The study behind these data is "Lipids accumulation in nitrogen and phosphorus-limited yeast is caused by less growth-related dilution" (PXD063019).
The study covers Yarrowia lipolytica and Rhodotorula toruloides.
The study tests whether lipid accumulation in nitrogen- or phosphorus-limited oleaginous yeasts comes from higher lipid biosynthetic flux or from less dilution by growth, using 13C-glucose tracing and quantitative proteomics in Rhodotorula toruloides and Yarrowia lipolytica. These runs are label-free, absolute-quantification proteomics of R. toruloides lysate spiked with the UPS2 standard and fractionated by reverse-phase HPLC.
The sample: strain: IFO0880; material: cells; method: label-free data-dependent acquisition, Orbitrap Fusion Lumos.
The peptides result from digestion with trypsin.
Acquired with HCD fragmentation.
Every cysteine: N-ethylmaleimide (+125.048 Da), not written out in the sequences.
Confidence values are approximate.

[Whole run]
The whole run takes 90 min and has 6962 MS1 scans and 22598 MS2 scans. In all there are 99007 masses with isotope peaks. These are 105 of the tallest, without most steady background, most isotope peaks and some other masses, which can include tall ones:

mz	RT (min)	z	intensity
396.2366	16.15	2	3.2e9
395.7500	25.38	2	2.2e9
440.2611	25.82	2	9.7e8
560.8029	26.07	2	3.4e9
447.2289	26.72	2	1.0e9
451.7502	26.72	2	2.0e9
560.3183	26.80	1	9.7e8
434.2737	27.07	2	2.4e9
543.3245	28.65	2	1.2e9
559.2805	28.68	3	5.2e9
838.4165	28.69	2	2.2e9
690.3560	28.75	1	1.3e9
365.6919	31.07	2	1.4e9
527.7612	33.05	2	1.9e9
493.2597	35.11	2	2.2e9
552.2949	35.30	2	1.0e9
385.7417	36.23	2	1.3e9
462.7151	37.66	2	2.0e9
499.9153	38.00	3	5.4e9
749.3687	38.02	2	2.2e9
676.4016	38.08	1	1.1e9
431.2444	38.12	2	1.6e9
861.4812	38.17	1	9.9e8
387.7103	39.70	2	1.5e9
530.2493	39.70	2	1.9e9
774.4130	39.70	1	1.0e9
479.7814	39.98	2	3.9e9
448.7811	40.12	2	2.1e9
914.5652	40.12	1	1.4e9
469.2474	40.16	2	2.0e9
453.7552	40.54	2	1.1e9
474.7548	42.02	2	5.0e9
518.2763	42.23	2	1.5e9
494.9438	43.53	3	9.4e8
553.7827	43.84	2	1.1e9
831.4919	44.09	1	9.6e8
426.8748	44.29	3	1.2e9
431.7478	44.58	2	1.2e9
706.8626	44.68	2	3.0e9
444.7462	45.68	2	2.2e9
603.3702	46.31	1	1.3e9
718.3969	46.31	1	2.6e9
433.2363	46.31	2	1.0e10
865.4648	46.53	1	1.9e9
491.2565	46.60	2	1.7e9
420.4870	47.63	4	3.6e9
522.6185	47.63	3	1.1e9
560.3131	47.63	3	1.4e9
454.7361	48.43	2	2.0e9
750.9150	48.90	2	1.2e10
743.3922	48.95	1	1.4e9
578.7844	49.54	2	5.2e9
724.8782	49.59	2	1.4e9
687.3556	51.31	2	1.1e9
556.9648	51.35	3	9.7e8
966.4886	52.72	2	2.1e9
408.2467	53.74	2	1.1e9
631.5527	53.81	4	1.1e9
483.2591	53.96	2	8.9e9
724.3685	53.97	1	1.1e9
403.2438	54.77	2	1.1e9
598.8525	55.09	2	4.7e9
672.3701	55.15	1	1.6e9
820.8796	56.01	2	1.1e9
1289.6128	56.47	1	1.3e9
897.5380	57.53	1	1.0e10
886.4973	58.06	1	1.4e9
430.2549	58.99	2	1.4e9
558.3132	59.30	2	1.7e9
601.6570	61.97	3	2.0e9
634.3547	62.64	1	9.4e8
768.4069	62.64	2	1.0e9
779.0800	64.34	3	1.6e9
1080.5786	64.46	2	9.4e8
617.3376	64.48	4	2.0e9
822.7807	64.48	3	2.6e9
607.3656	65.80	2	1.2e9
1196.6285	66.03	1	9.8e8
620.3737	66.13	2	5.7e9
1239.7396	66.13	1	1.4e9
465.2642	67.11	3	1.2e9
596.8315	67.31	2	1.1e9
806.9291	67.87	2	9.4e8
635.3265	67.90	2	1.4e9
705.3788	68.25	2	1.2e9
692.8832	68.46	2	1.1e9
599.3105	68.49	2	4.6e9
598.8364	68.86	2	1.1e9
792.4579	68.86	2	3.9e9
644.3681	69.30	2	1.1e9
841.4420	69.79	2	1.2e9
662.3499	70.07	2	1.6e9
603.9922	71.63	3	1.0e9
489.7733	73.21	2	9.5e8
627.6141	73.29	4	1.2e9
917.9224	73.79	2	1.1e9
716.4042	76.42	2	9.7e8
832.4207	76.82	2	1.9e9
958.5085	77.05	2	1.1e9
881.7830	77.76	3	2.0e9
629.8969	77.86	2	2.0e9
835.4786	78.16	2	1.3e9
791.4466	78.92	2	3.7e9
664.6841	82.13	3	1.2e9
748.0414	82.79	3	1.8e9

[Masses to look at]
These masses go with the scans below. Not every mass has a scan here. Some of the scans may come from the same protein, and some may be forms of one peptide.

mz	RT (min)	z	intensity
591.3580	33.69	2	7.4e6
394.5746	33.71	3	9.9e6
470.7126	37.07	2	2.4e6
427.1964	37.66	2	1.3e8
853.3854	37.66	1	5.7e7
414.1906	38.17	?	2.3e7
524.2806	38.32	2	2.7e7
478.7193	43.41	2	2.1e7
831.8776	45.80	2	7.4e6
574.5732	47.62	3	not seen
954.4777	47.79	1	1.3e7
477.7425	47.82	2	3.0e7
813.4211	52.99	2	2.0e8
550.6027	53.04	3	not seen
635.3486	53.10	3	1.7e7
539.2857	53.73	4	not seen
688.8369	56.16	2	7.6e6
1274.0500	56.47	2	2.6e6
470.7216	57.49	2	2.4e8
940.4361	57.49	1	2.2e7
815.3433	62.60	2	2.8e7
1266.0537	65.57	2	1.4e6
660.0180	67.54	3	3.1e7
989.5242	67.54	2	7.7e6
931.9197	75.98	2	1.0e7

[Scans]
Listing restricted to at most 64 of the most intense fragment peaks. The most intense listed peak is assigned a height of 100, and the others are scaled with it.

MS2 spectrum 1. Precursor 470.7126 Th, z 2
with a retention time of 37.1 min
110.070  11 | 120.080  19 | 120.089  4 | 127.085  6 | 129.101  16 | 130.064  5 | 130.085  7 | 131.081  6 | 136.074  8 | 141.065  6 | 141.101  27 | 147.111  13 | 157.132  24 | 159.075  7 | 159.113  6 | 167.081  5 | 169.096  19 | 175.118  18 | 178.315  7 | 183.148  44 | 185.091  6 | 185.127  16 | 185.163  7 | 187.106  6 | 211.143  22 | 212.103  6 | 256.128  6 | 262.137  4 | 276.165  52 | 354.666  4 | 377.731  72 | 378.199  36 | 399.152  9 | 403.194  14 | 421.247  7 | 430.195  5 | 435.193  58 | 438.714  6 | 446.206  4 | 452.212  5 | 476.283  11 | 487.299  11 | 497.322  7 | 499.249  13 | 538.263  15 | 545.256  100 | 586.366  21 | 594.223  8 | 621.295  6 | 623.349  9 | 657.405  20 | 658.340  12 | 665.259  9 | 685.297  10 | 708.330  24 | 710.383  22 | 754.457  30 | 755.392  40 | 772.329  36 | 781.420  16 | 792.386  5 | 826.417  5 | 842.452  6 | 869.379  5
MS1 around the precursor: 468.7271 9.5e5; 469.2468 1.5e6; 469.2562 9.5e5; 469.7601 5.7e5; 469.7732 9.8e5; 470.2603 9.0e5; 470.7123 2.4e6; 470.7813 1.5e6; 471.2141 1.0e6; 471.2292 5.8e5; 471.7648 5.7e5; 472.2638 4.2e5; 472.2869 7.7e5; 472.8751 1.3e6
Possible sequences:
* APSM[Oxidation]FDTR (confident)
Protein: Small ribosomal subunit protein eS1 (RPS1, A0A2T0A0D2)
Matched peaks: 120.08 is F immonium, 141.10 is a2, 169.10 is b2, 175.12 is y1, 256.13 is b3, 276.17 is y2, 403.19 is y7-CH4SO²⁺, 435.19 is y7²⁺, 438.71 is parent-CH4SO²⁺, 538.26 is y4, 594.22 is internal-PSM[Oxidation]FD, 621.30 is y5-CH4SO, 665.26 is b6, 685.30 is y5, 708.33 is y6-CH4SO, 772.33 is y6, 869.38 is y7
Further peaks fit a co-eluting peptide: GTASFTSIR, charge 2, m/z 470.25; its peaks: 159.08 is b2, 476.28 is y4, 623.35 is y5, 710.38 is y6, 781.42 is y7

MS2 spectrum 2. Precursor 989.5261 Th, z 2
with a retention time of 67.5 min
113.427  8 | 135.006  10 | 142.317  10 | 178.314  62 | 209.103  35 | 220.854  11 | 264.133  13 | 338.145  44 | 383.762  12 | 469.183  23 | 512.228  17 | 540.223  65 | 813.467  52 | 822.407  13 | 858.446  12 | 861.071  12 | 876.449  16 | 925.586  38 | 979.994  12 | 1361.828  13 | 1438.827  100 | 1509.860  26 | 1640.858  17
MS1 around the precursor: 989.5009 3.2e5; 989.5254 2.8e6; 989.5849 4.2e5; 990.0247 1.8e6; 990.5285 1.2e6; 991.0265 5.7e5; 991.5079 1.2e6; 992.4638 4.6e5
Possible sequences:
* AHEMAPEAVQQVVGLTVAK (tentative)
Protein: Mitochondrial fission process protein 1 (FGENESH: predicted gene_8.434, A0A0K3CIC9), if the peptide is right
Matched peaks: 209.10 is b2, 338.15 is b3, 469.18 is b4, 512.23 is a5, 540.22 is b5, 822.41 is b16-H2O²⁺, 1438.83 is y14, 1509.86 is y15

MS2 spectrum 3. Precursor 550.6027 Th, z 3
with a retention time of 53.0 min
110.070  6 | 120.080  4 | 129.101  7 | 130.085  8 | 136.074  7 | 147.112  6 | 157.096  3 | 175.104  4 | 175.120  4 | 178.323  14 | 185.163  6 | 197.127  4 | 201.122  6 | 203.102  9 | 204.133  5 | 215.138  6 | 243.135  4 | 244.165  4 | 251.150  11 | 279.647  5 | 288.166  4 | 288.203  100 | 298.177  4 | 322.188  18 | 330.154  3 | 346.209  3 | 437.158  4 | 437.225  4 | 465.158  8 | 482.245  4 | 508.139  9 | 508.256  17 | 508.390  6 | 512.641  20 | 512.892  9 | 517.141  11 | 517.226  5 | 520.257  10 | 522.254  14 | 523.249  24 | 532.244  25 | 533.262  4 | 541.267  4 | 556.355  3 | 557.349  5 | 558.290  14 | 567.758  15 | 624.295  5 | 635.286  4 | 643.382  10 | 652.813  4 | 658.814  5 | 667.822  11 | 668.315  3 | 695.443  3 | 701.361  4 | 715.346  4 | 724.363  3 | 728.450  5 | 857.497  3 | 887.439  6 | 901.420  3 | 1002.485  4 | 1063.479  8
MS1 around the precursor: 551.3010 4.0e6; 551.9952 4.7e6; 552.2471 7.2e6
Possible sequences:
* TTISLAPPSAEPDAAGK with an aluminium ion in place of three protons (+23.958 Da); the site is not settled (fairly confident)
Protein: Pre-mRNA-splicing factor ISY1 (FGENESH: predicted gene_1.160, A0A061AIR9)
Matched peaks: 129.10 is y1-H2O, 130.09 is y1-NH3, 147.11 is y1, 175.10 is a2, 203.10 is b2, 204.13 is y2, 279.65 is y6²⁺, 298.18 is b3-H2O, 346.21 is y4, 532.24 is y11²⁺, 541.27 is y6-NH3, 558.29 is y6, 567.76 is y12²⁺, 624.30 is y13²⁺, 658.81 is y14-H2O²⁺, 667.82 is y14²⁺, 715.35 is y15-H2O²⁺, 724.36 is y15²⁺, 1063.48 is y11

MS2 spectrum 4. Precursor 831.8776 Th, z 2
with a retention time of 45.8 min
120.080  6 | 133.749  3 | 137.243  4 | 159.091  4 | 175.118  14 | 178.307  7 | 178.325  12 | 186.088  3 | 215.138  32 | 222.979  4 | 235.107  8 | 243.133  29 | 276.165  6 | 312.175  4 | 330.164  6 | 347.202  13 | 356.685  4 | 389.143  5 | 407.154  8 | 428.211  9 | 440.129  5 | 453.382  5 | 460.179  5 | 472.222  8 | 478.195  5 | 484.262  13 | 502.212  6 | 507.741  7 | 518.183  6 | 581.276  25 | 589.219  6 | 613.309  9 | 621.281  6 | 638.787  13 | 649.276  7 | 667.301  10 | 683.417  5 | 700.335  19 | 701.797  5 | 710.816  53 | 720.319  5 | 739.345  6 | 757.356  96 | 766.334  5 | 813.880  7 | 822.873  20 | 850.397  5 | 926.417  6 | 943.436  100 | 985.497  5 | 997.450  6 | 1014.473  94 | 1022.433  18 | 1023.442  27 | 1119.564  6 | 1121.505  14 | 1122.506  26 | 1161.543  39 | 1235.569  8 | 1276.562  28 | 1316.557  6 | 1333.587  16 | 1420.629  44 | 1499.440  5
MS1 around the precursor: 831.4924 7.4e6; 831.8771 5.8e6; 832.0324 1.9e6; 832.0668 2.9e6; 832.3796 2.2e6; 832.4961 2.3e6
Possible sequences:
* LESGN[Deamidated]FAWGSEHATR (confident)
Protein: 40S ribosomal protein S8 (RHTO0S_10e04632g, A0A061BDN5)
Matched peaks: 120.08 is F immonium, 159.09 is W immonium, 175.12 is y1, 215.14 is a2, 243.13 is b2, 276.17 is y2, 330.16 is b3, 347.20 is y3, 407.15 is internal-SGN[Deamidated]F, 460.18 is internal-WGSE, 472.22 is y8²⁺, 484.26 is y4, 502.21 is b5, 507.74 is y9²⁺, 581.28 is y10²⁺, 613.31 is y5, 638.79 is y11²⁺, 649.28 is b6, 667.30 is y12²⁺, 700.34 is y6, 710.82 is y13²⁺, 720.32 is b7, 739.35 is y7-H2O, 757.36 is y7, 766.33 is y14-H2O²⁺, 822.87 is parent-H2O²⁺, 926.42 is y8-NH3, 943.44 is y8, 997.45 is y9-NH3, 1014.47 is y9, 1161.54 is y10, 1276.56 is y11, 1316.56 is b12, 1333.59 is y12, 1420.63 is y13

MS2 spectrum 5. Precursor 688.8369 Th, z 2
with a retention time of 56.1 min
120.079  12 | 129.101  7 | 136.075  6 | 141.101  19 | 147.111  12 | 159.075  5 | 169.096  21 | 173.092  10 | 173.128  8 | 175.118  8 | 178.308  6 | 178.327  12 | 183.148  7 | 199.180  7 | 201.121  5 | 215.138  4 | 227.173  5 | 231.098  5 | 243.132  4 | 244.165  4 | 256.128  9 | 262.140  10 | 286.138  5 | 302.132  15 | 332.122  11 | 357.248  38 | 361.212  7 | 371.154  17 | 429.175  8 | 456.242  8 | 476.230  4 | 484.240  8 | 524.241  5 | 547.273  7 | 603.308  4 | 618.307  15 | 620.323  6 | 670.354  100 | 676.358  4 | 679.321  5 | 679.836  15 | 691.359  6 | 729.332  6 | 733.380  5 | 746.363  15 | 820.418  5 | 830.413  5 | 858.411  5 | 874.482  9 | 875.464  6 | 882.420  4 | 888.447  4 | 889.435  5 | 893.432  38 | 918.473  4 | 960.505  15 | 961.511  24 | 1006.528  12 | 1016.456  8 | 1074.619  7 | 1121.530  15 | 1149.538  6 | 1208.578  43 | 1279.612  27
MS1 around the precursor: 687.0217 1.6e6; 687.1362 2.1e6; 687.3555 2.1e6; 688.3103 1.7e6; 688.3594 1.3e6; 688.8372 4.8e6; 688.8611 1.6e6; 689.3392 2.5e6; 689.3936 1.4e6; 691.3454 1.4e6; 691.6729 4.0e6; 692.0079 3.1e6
Possible sequences:
* PASDLFQAADVDK (confident)
Protein: Midasin (FGENESH: predicted gene_6.433, A0A0K3CGH4)
Matched peaks: 120.08 is F immonium, 129.10 is y1-H2O, 141.10 is a2, 147.11 is y1, 159.08 is internal-AS, 169.10 is b2, 256.13 is b3, 262.14 is y2, 286.14 is internal-ADV, 361.21 is y3, 371.15 is b4, 456.24 is a5, 476.23 is y4, 484.24 is b5, 547.27 is y5, 618.31 is y6, 679.84 is parent-H2O²⁺, 729.33 is y7-NH3, 746.36 is y7, 830.41 is b8, 893.43 is y8, 1006.53 is y9, 1016.46 is b10, 1121.53 is y10, 1208.58 is y11, 1279.61 is y12

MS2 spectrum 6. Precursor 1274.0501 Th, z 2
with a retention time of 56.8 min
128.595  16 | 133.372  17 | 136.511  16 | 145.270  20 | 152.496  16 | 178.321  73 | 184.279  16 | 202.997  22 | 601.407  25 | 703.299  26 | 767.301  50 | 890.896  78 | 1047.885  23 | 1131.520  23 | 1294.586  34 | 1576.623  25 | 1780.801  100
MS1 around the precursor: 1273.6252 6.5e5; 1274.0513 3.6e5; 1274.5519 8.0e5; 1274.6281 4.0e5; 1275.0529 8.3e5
Possible sequences:
* ATM[Oxidation]FDNAPPEYYGNLAEQGEEGK (tentative)
Protein: Pre-mRNA-splicing factor ISY1 (FGENESH: predicted gene_1.160, A0A061AIR9), if the peptide is right
Matched peaks: 703.30 is b7-CH4SO, 767.30 is b7, 890.90 is y16²⁺, 1131.52 is y11, 1294.59 is y12, 1780.80 is y16

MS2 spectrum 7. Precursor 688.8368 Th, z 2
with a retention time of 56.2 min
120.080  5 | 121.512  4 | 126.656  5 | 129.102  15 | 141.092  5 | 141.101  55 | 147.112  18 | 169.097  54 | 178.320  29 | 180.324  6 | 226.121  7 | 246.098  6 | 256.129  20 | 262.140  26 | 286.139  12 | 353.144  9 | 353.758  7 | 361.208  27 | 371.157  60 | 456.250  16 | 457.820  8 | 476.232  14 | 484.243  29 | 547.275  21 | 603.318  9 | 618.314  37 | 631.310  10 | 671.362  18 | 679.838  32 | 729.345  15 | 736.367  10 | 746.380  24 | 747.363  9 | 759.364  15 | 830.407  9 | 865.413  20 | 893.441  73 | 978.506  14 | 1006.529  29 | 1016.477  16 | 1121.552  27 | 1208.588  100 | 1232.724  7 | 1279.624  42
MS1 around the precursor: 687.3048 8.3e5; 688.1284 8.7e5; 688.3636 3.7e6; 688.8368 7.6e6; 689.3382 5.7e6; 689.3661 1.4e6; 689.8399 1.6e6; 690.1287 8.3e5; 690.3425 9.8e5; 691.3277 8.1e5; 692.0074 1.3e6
Same precursor as scan 5 and at about the same time. Shared peaks include scan 5's y5, y6, y7, y8, y9, y10, y11 and y12.
Possible sequences:
* PASDLFQAADVDK (confident)
Protein: Midasin (FGENESH: predicted gene_6.433, A0A0K3CGH4)
Matched peaks: 120.08 is F immonium, 129.10 is y1-H2O, 141.10 is a2, 147.11 is y1, 169.10 is b2, 256.13 is b3, 262.14 is y2, 286.14 is internal-ADV, 353.14 is b4-H2O, 361.21 is y3, 371.16 is b4, 456.25 is a5, 476.23 is y4, 484.24 is b5, 547.28 is y5, 603.32 is a6, 618.31 is y6, 631.31 is b6, 679.84 is parent-H2O²⁺, 729.35 is y7-NH3, 746.38 is y7, 759.36 is b7, 830.41 is b8, 893.44 is y8, 1006.53 is y9, 1016.48 is b10, 1121.55 is y10, 1208.59 is y11, 1279.62 is y12

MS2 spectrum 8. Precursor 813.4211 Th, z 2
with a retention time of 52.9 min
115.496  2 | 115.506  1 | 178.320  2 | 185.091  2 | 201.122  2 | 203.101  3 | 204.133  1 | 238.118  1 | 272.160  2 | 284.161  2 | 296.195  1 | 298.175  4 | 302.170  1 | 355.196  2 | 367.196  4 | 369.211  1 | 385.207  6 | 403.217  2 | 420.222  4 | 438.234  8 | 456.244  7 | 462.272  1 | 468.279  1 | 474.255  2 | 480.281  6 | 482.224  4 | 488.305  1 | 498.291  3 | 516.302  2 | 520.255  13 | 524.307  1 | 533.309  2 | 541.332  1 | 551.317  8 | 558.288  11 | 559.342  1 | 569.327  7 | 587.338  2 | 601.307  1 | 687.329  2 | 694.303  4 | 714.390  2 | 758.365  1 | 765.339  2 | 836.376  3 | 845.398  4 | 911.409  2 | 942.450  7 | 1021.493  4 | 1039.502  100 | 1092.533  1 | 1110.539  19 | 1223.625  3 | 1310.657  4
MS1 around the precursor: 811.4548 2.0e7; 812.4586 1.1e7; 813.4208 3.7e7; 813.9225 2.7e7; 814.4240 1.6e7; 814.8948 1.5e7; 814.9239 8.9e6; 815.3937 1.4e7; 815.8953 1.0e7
Compared with scan 3, this peptide measures about 23.96 Da lighter. Recurring here: scan 3's b2, y2 and y6. Shifted by that mass, divided by the ion's charge: that scan's y11 to 1039.50, y11²⁺ to 520.26.
Possible sequences:
* TTISLAPPSAEPDAAGK (confident)
Protein: Pre-mRNA-splicing factor ISY1 (FGENESH: predicted gene_1.160, A0A061AIR9)
Matched peaks: 185.09 is b2-H2O, 201.12 is internal-IS, 203.10 is b2, 204.13 is y2, 272.16 is internal-SLA, 284.16 is internal-TIS-H2O, 298.18 is b3-H2O, 302.17 is internal-TIS, 369.21 is internal-SLAP, 385.21 is b4-H2O, 403.22 is b4, 482.22 is internal-PPSAE, 488.31 is a5, 498.29 is b5-H2O, 516.30 is b5, 520.26 is y11²⁺, 558.29 is y6, 559.34 is a6, 569.33 is b6-H2O, 587.34 is b6, 687.33 is y7, 758.37 is y8, 845.40 is y9, 942.45 is y10, 1021.49 is y11-H2O, 1039.50 is y11, 1092.53 is y12-H2O, 1110.54 is y12, 1223.63 is y13, 1310.66 is y14

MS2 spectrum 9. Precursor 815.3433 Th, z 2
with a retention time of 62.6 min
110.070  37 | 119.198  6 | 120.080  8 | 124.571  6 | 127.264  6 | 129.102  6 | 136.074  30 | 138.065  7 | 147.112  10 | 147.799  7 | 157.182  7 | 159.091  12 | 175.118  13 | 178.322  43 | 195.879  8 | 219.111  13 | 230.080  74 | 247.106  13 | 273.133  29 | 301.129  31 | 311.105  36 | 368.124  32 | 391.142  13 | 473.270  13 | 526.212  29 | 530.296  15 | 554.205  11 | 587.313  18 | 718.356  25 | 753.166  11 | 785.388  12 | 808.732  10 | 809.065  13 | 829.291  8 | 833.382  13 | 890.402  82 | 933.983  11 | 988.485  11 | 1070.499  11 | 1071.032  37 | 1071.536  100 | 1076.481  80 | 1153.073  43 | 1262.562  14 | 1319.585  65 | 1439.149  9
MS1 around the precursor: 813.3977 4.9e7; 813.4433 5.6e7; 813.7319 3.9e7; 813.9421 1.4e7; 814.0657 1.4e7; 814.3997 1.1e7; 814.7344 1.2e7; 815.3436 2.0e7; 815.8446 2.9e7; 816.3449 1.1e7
Possible sequences:
* YM[Oxidation]GWWGDMGGPTQK (confident)
Protein: Cytochrome b-c1 complex subunit 8 (FGENESH: predicted gene_3.197, A0A061B7C7)
Matched peaks: 129.10 is y1-H2O, 136.07 is Y immonium, 147.11 is y1, 159.09 is W immonium, 247.11 is b2-CH4SO, 311.11 is b2, 368.12 is b3, 391.14 is internal-M[Oxidation]GW, 473.27 is y4, 526.21 is a4, 530.30 is y5, 554.21 is b4, 587.31 is y6, 718.36 is y7, 833.38 is y8, 890.40 is y9, 1076.48 is y10, 1262.56 is y11, 1319.59 is y12

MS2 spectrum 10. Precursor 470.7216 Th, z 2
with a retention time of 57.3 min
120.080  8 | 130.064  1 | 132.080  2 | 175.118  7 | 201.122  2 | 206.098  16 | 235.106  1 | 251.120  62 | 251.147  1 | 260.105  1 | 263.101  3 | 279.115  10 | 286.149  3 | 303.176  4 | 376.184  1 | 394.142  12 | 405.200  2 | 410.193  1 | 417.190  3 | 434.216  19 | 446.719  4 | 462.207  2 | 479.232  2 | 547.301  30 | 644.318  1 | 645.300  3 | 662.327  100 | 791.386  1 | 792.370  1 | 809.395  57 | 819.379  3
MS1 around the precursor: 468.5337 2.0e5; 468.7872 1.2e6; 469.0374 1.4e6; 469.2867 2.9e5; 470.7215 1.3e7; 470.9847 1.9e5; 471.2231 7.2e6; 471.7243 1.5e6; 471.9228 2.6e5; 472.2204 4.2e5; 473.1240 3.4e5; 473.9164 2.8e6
Possible sequences:
* MFDIMQR (confident)
Protein: Small ribosomal subunit protein eS1 (RPS1, A0A2T0A0D2)
Matched peaks: 120.08 is F immonium, 175.12 is y1, 235.11 is internal-FD-CO, 251.12 is a2, 260.11 is internal-MQ, 263.10 is internal-FD, 279.12 is b2, 286.15 is y2-NH3, 303.18 is y2, 376.18 is internal-FDI, 394.14 is b3, 405.20 is y6²⁺, 417.19 is y3-NH3, 434.22 is y3, 462.21 is parent-NH3²⁺, 547.30 is y4, 644.32 is y5-H2O, 645.30 is y5-NH3, 662.33 is y5, 791.39 is y6-H2O, 792.37 is y6-NH3, 809.40 is y6

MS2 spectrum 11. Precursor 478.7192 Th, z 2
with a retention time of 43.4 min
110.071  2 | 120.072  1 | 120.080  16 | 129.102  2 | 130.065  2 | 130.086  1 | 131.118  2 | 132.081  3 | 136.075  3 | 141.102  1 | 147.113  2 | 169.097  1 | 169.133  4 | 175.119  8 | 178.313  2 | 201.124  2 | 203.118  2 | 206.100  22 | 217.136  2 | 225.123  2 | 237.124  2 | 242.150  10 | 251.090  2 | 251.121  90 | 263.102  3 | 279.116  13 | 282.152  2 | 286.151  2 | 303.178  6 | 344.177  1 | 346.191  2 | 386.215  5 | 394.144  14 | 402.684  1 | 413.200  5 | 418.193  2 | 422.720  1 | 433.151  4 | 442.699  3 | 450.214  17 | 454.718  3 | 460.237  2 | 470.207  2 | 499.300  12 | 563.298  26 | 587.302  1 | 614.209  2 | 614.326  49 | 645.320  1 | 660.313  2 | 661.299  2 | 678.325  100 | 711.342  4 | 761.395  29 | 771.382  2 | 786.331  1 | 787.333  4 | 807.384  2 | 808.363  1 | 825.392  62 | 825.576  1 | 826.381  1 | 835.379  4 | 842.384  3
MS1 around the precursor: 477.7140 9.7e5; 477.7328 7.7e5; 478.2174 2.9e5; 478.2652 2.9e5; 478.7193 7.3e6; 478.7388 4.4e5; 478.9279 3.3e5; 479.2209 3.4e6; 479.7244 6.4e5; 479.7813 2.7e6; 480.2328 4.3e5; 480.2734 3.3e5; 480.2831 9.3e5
Compared with scan 10, this peptide measures about 16.00 Da heavier. Recurring here: that scan's b2, b3, y1 and y2. Moved by the same mass, divided by the ion's charge: scan 10's y3 to 450.21, y4 to 563.30, y5 to 678.33, y6 to 825.39, y6²⁺ to 413.20.
Possible sequences:
* MFDIM[Oxidation]QR (confident)
Protein: Small ribosomal subunit protein eS1 (RPS1, A0A2T0A0D2)
Matched peaks: 120.08 is F immonium, 175.12 is y1, 251.12 is a2, 263.10 is internal-FD, 279.12 is b2, 282.15 is y4²⁺, 286.15 is y2-NH3, 303.18 is y2, 386.22 is y3-CH4SO, 394.14 is b3, 413.20 is y6²⁺, 450.21 is y3, 470.21 is parent-NH3²⁺, 499.30 is y4-CH4SO, 563.30 is y4, 614.33 is y5-CH4SO, 660.31 is y5-H2O, 661.30 is y5-NH3, 678.33 is y5, 761.40 is y6-CH4SO, 807.38 is y6-H2O, 808.36 is y6-NH3, 825.39 is y6

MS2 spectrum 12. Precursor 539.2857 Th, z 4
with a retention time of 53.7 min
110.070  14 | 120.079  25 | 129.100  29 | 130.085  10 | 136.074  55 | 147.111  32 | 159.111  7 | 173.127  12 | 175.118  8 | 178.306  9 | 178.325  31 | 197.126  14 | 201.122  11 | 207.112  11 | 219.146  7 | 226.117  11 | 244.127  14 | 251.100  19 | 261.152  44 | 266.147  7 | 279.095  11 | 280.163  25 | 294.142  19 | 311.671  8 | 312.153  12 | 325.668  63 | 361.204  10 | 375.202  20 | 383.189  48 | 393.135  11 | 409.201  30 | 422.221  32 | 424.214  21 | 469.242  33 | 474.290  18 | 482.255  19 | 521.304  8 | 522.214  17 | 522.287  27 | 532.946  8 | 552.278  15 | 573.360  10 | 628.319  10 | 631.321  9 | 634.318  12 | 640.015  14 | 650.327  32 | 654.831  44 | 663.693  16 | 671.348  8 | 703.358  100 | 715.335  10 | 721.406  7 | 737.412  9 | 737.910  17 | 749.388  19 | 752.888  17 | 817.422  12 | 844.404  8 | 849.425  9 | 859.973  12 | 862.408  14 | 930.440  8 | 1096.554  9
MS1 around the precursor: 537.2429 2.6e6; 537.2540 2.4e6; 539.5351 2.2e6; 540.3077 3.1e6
Possible sequences:
* RQHVEVPPARPPFDAFYK (fairly confident)
Protein: Proteophosphoglycan ppg4 (FGENESH: predicted gene_14.247, A0A0K3CUC3)
Matched peaks: 110.07 is H immonium, 120.08 is F immonium, 129.10 is y1-H2O, 130.09 is y1-NH3, 136.07 is Y immonium, 147.11 is y1, 197.13 is internal-VP, 261.15 is b4²⁺, 266.15 is internal-PPA, 325.67 is b5²⁺, 375.20 is b6²⁺, 422.22 is b3, 469.24 is y12³⁺, 650.33 is b5, 654.83 is y11²⁺, 703.36 is y12²⁺, 721.41 is a6, 749.39 is b6, 752.89 is y13²⁺, 817.42 is y14²⁺, 849.43 is b15²⁺

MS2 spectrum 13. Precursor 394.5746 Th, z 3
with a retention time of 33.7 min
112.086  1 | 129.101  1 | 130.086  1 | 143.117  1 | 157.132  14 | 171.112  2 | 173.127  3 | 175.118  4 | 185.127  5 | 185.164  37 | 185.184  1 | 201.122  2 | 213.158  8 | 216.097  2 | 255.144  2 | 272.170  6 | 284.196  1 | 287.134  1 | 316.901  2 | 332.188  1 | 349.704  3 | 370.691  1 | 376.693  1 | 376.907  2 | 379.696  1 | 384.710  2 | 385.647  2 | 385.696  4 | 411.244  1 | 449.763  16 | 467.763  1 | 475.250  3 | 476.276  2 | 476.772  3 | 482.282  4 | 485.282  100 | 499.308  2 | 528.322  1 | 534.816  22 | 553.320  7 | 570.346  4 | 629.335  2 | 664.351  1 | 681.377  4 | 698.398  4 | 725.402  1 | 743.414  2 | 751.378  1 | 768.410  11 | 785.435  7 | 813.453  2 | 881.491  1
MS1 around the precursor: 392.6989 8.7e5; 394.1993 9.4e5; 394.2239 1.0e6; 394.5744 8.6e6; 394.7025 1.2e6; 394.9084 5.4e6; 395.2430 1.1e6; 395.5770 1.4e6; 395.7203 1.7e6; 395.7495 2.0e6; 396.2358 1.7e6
Possible sequences:
* LVALSQAARPR (confident)
Protein: Midasin (FGENESH: predicted gene_6.433, A0A0K3CGH4)
Matched peaks: 112.09 is R-NH3 immonium, 143.12 is internal-VA-CO, 157.13 is internal-AL-CO, 171.11 is internal-VA, 173.13 is internal-LS-CO, 175.12 is y1, 185.13 is internal-AL, 185.16 is a2, 201.12 is internal-LS, 213.16 is b2, 216.10 is internal-SQ, 255.14 is y2-NH3, 272.17 is y2, 284.20 is b3, 287.13 is internal-SQA, 349.70 is y6²⁺, 384.71 is y7-NH3²⁺, 411.24 is y3-NH3, 449.76 is y8²⁺, 476.28 is y9-H2O²⁺, 476.77 is y9-NH3²⁺, 482.28 is y4-NH3, 485.28 is y9²⁺, 499.31 is y4, 534.82 is y10²⁺, 553.32 is y5-NH3, 570.35 is y5, 681.38 is y6-NH3, 698.40 is y6, 768.41 is y7-NH3, 785.44 is y7, 881.49 is y8-NH3

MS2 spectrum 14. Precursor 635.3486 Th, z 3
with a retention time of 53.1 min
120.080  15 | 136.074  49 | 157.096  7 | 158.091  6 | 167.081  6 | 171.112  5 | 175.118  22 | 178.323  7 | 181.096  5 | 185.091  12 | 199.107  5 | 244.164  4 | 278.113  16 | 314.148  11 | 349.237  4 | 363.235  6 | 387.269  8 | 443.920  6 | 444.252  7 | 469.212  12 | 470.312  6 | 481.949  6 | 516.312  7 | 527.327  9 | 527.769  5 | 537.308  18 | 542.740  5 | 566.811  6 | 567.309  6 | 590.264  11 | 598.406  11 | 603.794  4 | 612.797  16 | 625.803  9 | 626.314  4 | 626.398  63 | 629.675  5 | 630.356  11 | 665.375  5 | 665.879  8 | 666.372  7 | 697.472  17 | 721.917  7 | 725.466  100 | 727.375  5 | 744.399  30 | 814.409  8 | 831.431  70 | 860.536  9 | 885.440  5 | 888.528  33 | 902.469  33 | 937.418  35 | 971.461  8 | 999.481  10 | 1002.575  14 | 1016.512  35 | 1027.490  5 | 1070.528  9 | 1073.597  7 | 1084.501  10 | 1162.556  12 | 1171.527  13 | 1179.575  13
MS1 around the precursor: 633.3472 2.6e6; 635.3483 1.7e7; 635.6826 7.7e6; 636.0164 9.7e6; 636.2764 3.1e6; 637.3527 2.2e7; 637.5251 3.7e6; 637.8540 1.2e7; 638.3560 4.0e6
Possible sequences:
* TRIVGVVYNASNNELVR (confident)
Protein: 40S ribosomal protein S8 (RHTO0S_10e04632g, A0A061BDN5)
Matched peaks: 136.07 is Y immonium, 157.10 is internal-VG, 158.09 is y1-NH3, 175.12 is y1, 278.11 is internal-YN, 363.24 is b7²⁺, 387.27 is y3, 470.31 is b4, 516.31 is y4, 527.33 is b5, 537.31 is b10²⁺, 598.41 is a6, 626.40 is b6, 629.68 is parent-NH3³⁺, 630.36 is y5, 697.47 is a7, 725.47 is b7, 727.38 is y6-NH3, 744.40 is y6, 814.41 is y7-NH3, 831.43 is y7, 860.54 is a8, 885.44 is y8-NH3, 888.53 is b8, 902.47 is y8, 999.48 is y9-NH3, 1002.58 is b9, 1016.51 is y9, 1162.56 is y10-NH3, 1179.58 is y10

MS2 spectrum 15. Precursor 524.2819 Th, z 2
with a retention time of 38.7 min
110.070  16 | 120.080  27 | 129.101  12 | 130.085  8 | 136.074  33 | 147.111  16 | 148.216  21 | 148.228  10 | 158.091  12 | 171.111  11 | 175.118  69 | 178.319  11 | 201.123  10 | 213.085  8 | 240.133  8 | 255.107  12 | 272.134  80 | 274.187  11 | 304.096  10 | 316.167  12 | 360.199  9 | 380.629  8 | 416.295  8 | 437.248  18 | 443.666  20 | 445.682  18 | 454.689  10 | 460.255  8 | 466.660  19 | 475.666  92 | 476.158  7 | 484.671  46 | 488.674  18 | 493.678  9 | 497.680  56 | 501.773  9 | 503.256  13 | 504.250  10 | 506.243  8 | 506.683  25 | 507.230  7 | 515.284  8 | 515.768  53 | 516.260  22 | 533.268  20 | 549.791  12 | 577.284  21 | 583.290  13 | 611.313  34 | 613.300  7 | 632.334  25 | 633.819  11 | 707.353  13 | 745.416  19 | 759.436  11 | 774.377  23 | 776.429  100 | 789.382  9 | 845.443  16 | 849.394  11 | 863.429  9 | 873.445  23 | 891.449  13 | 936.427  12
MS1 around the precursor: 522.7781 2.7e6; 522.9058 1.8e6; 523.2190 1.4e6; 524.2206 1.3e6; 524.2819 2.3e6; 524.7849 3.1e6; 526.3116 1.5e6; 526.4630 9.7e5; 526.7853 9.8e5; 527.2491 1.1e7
Possible sequences:
* RDPLEYVR (fairly confident)
Protein: Midasin (FGENESH: predicted gene_6.433, A0A0K3CGH4)
Matched peaks: 136.07 is Y immonium, 158.09 is y1-NH3, 175.12 is y1, 255.11 is b2-NH3, 272.13 is b2, 274.19 is y2, 437.25 is y3, 515.28 is parent-H2O²⁺, 515.77 is parent-NH3²⁺, 611.31 is b5, 774.38 is b6, 776.43 is y6, 873.45 is b7, 891.45 is y7

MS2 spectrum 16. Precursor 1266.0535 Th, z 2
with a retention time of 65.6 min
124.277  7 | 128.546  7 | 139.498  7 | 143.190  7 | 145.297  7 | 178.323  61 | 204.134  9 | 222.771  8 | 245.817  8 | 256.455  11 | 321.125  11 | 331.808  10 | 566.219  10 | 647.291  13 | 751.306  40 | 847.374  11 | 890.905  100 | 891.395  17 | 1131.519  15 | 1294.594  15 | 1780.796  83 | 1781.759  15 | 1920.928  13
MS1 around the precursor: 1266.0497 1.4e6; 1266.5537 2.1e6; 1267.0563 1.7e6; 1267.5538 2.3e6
Possible sequences:
* ATMFDNAPPEYYGNLAEQGEEGK (fairly confident)
Protein: Pre-mRNA-splicing factor ISY1 (FGENESH: predicted gene_1.160, A0A061AIR9)
Matched peaks: 204.13 is y2, 566.22 is b5, 647.29 is y6, 751.31 is b7, 847.37 is y8, 890.91 is y16²⁺, 1131.52 is y11, 1294.59 is y12, 1780.80 is y16

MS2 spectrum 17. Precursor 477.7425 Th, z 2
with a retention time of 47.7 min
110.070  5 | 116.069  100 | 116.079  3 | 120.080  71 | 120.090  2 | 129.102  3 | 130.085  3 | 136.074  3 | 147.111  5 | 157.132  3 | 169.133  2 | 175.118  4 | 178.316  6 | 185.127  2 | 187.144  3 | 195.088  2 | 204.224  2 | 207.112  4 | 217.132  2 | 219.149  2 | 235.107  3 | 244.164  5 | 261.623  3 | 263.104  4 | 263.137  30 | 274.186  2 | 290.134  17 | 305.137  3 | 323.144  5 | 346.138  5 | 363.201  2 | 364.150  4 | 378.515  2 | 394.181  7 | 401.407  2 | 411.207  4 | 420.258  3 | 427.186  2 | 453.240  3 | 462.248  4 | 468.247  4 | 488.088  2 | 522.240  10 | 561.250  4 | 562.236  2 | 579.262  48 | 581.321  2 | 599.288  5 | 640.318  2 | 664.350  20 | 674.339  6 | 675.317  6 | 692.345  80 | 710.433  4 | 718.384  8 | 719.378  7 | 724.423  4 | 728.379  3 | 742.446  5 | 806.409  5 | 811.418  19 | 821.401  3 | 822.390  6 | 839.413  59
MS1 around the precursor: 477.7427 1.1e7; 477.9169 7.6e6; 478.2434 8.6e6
Possible sequences:
* HGQAQGLFP (confident)
Protein: Cytochrome b-c1 complex subunit 8 (FGENESH: predicted gene_3.197, A0A061B7C7)
Matched peaks: 110.07 is H immonium, 116.07 is y1, 120.08 is F immonium, 195.09 is b2, 261.62 is b5²⁺, 263.14 is y2, 290.13 is b6²⁺, 305.14 is b3-H2O, 323.14 is b3, 394.18 is b4, 411.21 is b8-H2O²⁺, 522.24 is b5, 561.25 is b6-H2O, 562.24 is b6-NH3, 579.26 is b6, 664.35 is a7, 674.34 is b7-H2O, 675.32 is b7-NH3, 692.35 is b7, 811.42 is a8, 821.40 is b8-H2O, 822.39 is b8-NH3, 839.41 is b8

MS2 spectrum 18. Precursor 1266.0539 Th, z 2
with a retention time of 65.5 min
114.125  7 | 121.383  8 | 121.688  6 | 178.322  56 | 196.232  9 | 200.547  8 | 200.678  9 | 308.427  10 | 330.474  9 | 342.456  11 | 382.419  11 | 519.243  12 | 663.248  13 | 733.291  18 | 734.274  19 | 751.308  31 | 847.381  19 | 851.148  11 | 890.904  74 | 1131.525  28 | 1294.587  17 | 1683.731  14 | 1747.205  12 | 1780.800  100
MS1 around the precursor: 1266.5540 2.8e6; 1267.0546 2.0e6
Same precursor as scan 16 and at about the same time. The peaks in common include that scan's b7, y8, y11, y12, y16 and y16²⁺.
Possible sequences:
* ATMFDNAPPEYYGNLAEQGEEGK (fairly confident)
Protein: Pre-mRNA-splicing factor ISY1 (FGENESH: predicted gene_1.160, A0A061AIR9)
Matched peaks: 519.24 is y5, 663.25 is b6-NH3, 733.29 is b7-H2O, 734.27 is b7-NH3, 751.31 is b7, 847.38 is y8, 890.90 is y16²⁺, 1131.53 is y11, 1294.59 is y12, 1683.73 is y15, 1780.80 is y16

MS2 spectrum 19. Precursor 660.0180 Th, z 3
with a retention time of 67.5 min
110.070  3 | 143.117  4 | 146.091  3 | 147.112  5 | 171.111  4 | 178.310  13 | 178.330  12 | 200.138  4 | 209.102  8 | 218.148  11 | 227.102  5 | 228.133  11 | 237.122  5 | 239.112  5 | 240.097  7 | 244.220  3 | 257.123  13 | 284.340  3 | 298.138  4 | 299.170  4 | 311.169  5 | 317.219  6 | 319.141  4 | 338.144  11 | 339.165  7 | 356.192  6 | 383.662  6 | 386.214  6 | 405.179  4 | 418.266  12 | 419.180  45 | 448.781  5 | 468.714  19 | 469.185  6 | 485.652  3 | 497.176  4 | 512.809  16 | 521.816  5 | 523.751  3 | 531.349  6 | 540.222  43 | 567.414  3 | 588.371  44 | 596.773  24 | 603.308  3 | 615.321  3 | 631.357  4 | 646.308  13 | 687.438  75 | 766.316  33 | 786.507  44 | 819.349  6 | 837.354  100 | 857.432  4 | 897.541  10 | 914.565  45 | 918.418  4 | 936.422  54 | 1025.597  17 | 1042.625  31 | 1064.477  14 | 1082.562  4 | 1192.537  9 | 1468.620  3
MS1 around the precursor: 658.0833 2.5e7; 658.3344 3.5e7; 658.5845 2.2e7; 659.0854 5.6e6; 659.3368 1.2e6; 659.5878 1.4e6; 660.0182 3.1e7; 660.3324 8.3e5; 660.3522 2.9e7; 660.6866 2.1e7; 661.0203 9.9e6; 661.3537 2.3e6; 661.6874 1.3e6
Possible sequences:
* AHEMAPEAVQQVVGLTVAK (confident)
Protein: Mitochondrial fission process protein 1 (FGENESH: predicted gene_8.434, A0A0K3CIC9)
Matched peaks: 110.07 is H immonium, 143.12 is internal-AV-CO, 147.11 is y1, 171.11 is internal-AV, 200.14 is y2-H2O, 209.10 is b2, 218.15 is y2, 227.10 is internal-PE, 228.13 is internal-VQ, 257.12 is internal-QQ, 298.14 is internal-APE, 299.17 is internal-AVQ, 317.22 is y3, 319.14 is b6²⁺, 338.14 is b3, 356.19 is internal-VQQ, 383.66 is b7²⁺, 418.27 is y4, 419.18 is b8²⁺, 448.78 is y9-H2O²⁺, 468.71 is b9²⁺, 469.19 is b4, 512.81 is y10-H2O²⁺, 521.82 is y10²⁺, 531.35 is y5, 540.22 is b5, 588.37 is y6, 596.77 is b11²⁺, 646.31 is b12²⁺, 687.44 is y7, 766.32 is b7, 786.51 is y8, 819.35 is b8-H2O, 837.35 is b8, 897.54 is y9-NH3, 914.57 is y9, 918.42 is b9-H2O, 936.42 is b9, 1025.60 is y10-NH3, 1042.63 is y10, 1064.48 is b10, 1192.54 is b11

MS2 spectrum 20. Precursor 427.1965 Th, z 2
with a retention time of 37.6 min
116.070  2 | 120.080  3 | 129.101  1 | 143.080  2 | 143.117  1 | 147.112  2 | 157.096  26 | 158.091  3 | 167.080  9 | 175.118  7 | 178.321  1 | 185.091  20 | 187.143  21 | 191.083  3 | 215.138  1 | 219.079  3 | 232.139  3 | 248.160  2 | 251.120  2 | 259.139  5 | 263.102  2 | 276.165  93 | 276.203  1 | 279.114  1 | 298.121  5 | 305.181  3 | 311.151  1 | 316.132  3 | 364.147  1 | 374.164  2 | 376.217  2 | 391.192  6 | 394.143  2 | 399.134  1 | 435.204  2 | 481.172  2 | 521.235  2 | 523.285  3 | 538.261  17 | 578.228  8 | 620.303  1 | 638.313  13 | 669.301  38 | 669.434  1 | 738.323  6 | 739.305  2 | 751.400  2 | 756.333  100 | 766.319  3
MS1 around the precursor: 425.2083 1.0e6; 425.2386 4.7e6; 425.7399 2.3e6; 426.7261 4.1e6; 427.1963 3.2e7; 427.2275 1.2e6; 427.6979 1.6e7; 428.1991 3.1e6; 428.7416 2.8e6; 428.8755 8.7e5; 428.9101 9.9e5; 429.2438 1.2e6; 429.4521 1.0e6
Against scan 1, this peptide measures about 87.03 Da lighter. Recurring here: scan 1's y1, y2 and y4. Moved by the same mass: that scan's b6 to 578.23 (b5 here).
Possible sequences:
* PSMFDTR (confident)
Protein: Small ribosomal subunit protein eS1 (RPS1, A0A2T0A0D2)
Matched peaks: 120.08 is F immonium, 157.10 is a2, 158.09 is y1-NH3, 167.08 is b2-H2O, 175.12 is y1, 185.09 is b2, 191.08 is internal-SM-CO, 219.08 is internal-SM, 251.12 is internal-MF-CO, 259.14 is y2-NH3, 263.10 is internal-FD, 276.17 is y2, 279.11 is internal-MF, 298.12 is b3-H2O, 316.13 is b3, 364.15 is internal-FDT, 374.16 is y3-NH3, 391.19 is y3, 394.14 is internal-MFD, 481.17 is internal-SMFD, 521.24 is y4-NH3, 538.26 is y4, 578.23 is b5, 669.30 is y5, 738.32 is y6-H2O, 739.31 is y6-NH3, 756.33 is y6

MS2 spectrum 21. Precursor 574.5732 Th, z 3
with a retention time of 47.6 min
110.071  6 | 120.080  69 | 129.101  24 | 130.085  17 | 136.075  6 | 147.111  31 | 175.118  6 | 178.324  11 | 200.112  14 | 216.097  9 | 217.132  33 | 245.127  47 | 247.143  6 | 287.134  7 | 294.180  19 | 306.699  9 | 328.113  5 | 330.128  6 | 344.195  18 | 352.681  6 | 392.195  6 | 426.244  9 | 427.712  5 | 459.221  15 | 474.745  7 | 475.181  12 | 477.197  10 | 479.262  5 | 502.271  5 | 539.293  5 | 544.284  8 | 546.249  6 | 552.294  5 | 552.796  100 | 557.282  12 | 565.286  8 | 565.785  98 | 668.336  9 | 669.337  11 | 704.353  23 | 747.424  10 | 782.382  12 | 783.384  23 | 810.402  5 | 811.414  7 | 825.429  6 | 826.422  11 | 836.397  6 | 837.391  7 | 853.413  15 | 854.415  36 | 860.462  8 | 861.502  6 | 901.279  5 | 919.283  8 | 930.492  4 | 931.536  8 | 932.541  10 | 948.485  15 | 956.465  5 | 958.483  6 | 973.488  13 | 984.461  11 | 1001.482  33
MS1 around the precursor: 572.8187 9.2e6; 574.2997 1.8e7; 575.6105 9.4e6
Possible sequences: unassigned

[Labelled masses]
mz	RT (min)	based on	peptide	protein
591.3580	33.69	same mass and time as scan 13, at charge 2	LVALSQAARPR	Midasin (A0A0K3CGH4)
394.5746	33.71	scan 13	LVALSQAARPR	Midasin (A0A0K3CGH4)
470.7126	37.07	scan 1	APSM[Oxidation]FDTR	RPS1
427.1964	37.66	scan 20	PSMFDTR	RPS1
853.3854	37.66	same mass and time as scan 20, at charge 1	PSMFDTR	RPS1
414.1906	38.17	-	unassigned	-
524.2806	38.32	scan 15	RDPLEYVR	Midasin (A0A0K3CGH4)
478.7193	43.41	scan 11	MFDIM[Oxidation]QR	RPS1
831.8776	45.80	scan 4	LESGN[Deamidated]FAWGSEHATR	40S ribosomal protein S8 (A0A061BDN5)
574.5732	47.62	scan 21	unassigned	-
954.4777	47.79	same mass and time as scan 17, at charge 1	HGQAQGLFP	Cytochrome b-c1 complex subunit 8 (A0A061B7C7)
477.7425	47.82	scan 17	HGQAQGLFP	Cytochrome b-c1 complex subunit 8 (A0A061B7C7)
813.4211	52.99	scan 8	TTISLAPPSAEPDAAGK	Pre-mRNA-splicing factor ISY1 (A0A061AIR9)
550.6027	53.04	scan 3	TTISLAPPSAEPDAAGK, carrying an aluminium ion in place of three protons (+23.958 Da) at an undetermined site	Pre-mRNA-splicing factor ISY1 (A0A061AIR9)
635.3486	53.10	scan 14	TRIVGVVYNASNNELVR	40S ribosomal protein S8 (A0A061BDN5)
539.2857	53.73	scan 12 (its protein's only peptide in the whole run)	RQHVEVPPARPPFDAFYK	Proteophosphoglycan ppg4 (A0A0K3CUC3) (rests on one peptide)
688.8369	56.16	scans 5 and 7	PASDLFQAADVDK	Midasin (A0A0K3CGH4)
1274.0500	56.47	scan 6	ATM[Oxidation]FDNAPPEYYGNLAEQGEEGK (uncertain)	Pre-mRNA-splicing factor ISY1 (A0A061AIR9), if the peptide is right
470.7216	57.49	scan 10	MFDIMQR	RPS1
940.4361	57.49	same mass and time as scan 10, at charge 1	MFDIMQR	RPS1
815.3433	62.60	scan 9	YM[Oxidation]GWWGDMGGPTQK	Cytochrome b-c1 complex subunit 8 (A0A061B7C7)
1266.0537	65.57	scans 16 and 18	ATMFDNAPPEYYGNLAEQGEEGK	Pre-mRNA-splicing factor ISY1 (A0A061AIR9)
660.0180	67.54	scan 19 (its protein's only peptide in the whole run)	AHEMAPEAVQQVVGLTVAK	Mitochondrial fission process protein 1 (A0A0K3CIC9) (rests on one peptide)
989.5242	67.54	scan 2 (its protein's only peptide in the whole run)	AHEMAPEAVQQVVGLTVAK (uncertain)	Mitochondrial fission process protein 1 (A0A0K3CIC9), if the peptide is right (rests on one peptide)
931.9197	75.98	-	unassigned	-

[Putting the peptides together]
- Scans 1, 10, 11 and 20: 3 peptides of Small ribosomal subunit protein eS1 (RPS1, A0A2T0A0D2). These scans cover residues 34-41 and 168-174 of its 257 residues.
- Scans 3, 8, 16 and 18: 2 peptides of Pre-mRNA-splicing factor ISY1 (FGENESH: predicted gene_1.160, A0A061AIR9). These scans cover residues 157-179 and 216-232 of its 308 residues. Scan 6 may belong here too.
- Scans 4 and 14: 2 peptides of 40S ribosomal protein S8 (RHTO0S_10e04632g, A0A061BDN5). These scans cover residues 60-74 and 76-92 of its 212 residues.
- Scans 5, 7, 13 and 15: 3 peptides of Midasin (FGENESH: predicted gene_6.433, A0A0K3CGH4). These scans cover residues 2251-2258, 3590-3600 and 3893-3905 of its 5355 residues.
- Scans 9 and 17: 2 peptides of Cytochrome b-c1 complex subunit 8 (FGENESH: predicted gene_3.197, A0A061B7C7). These scans cover residues 17-30 and 92-100 of its 100 residues.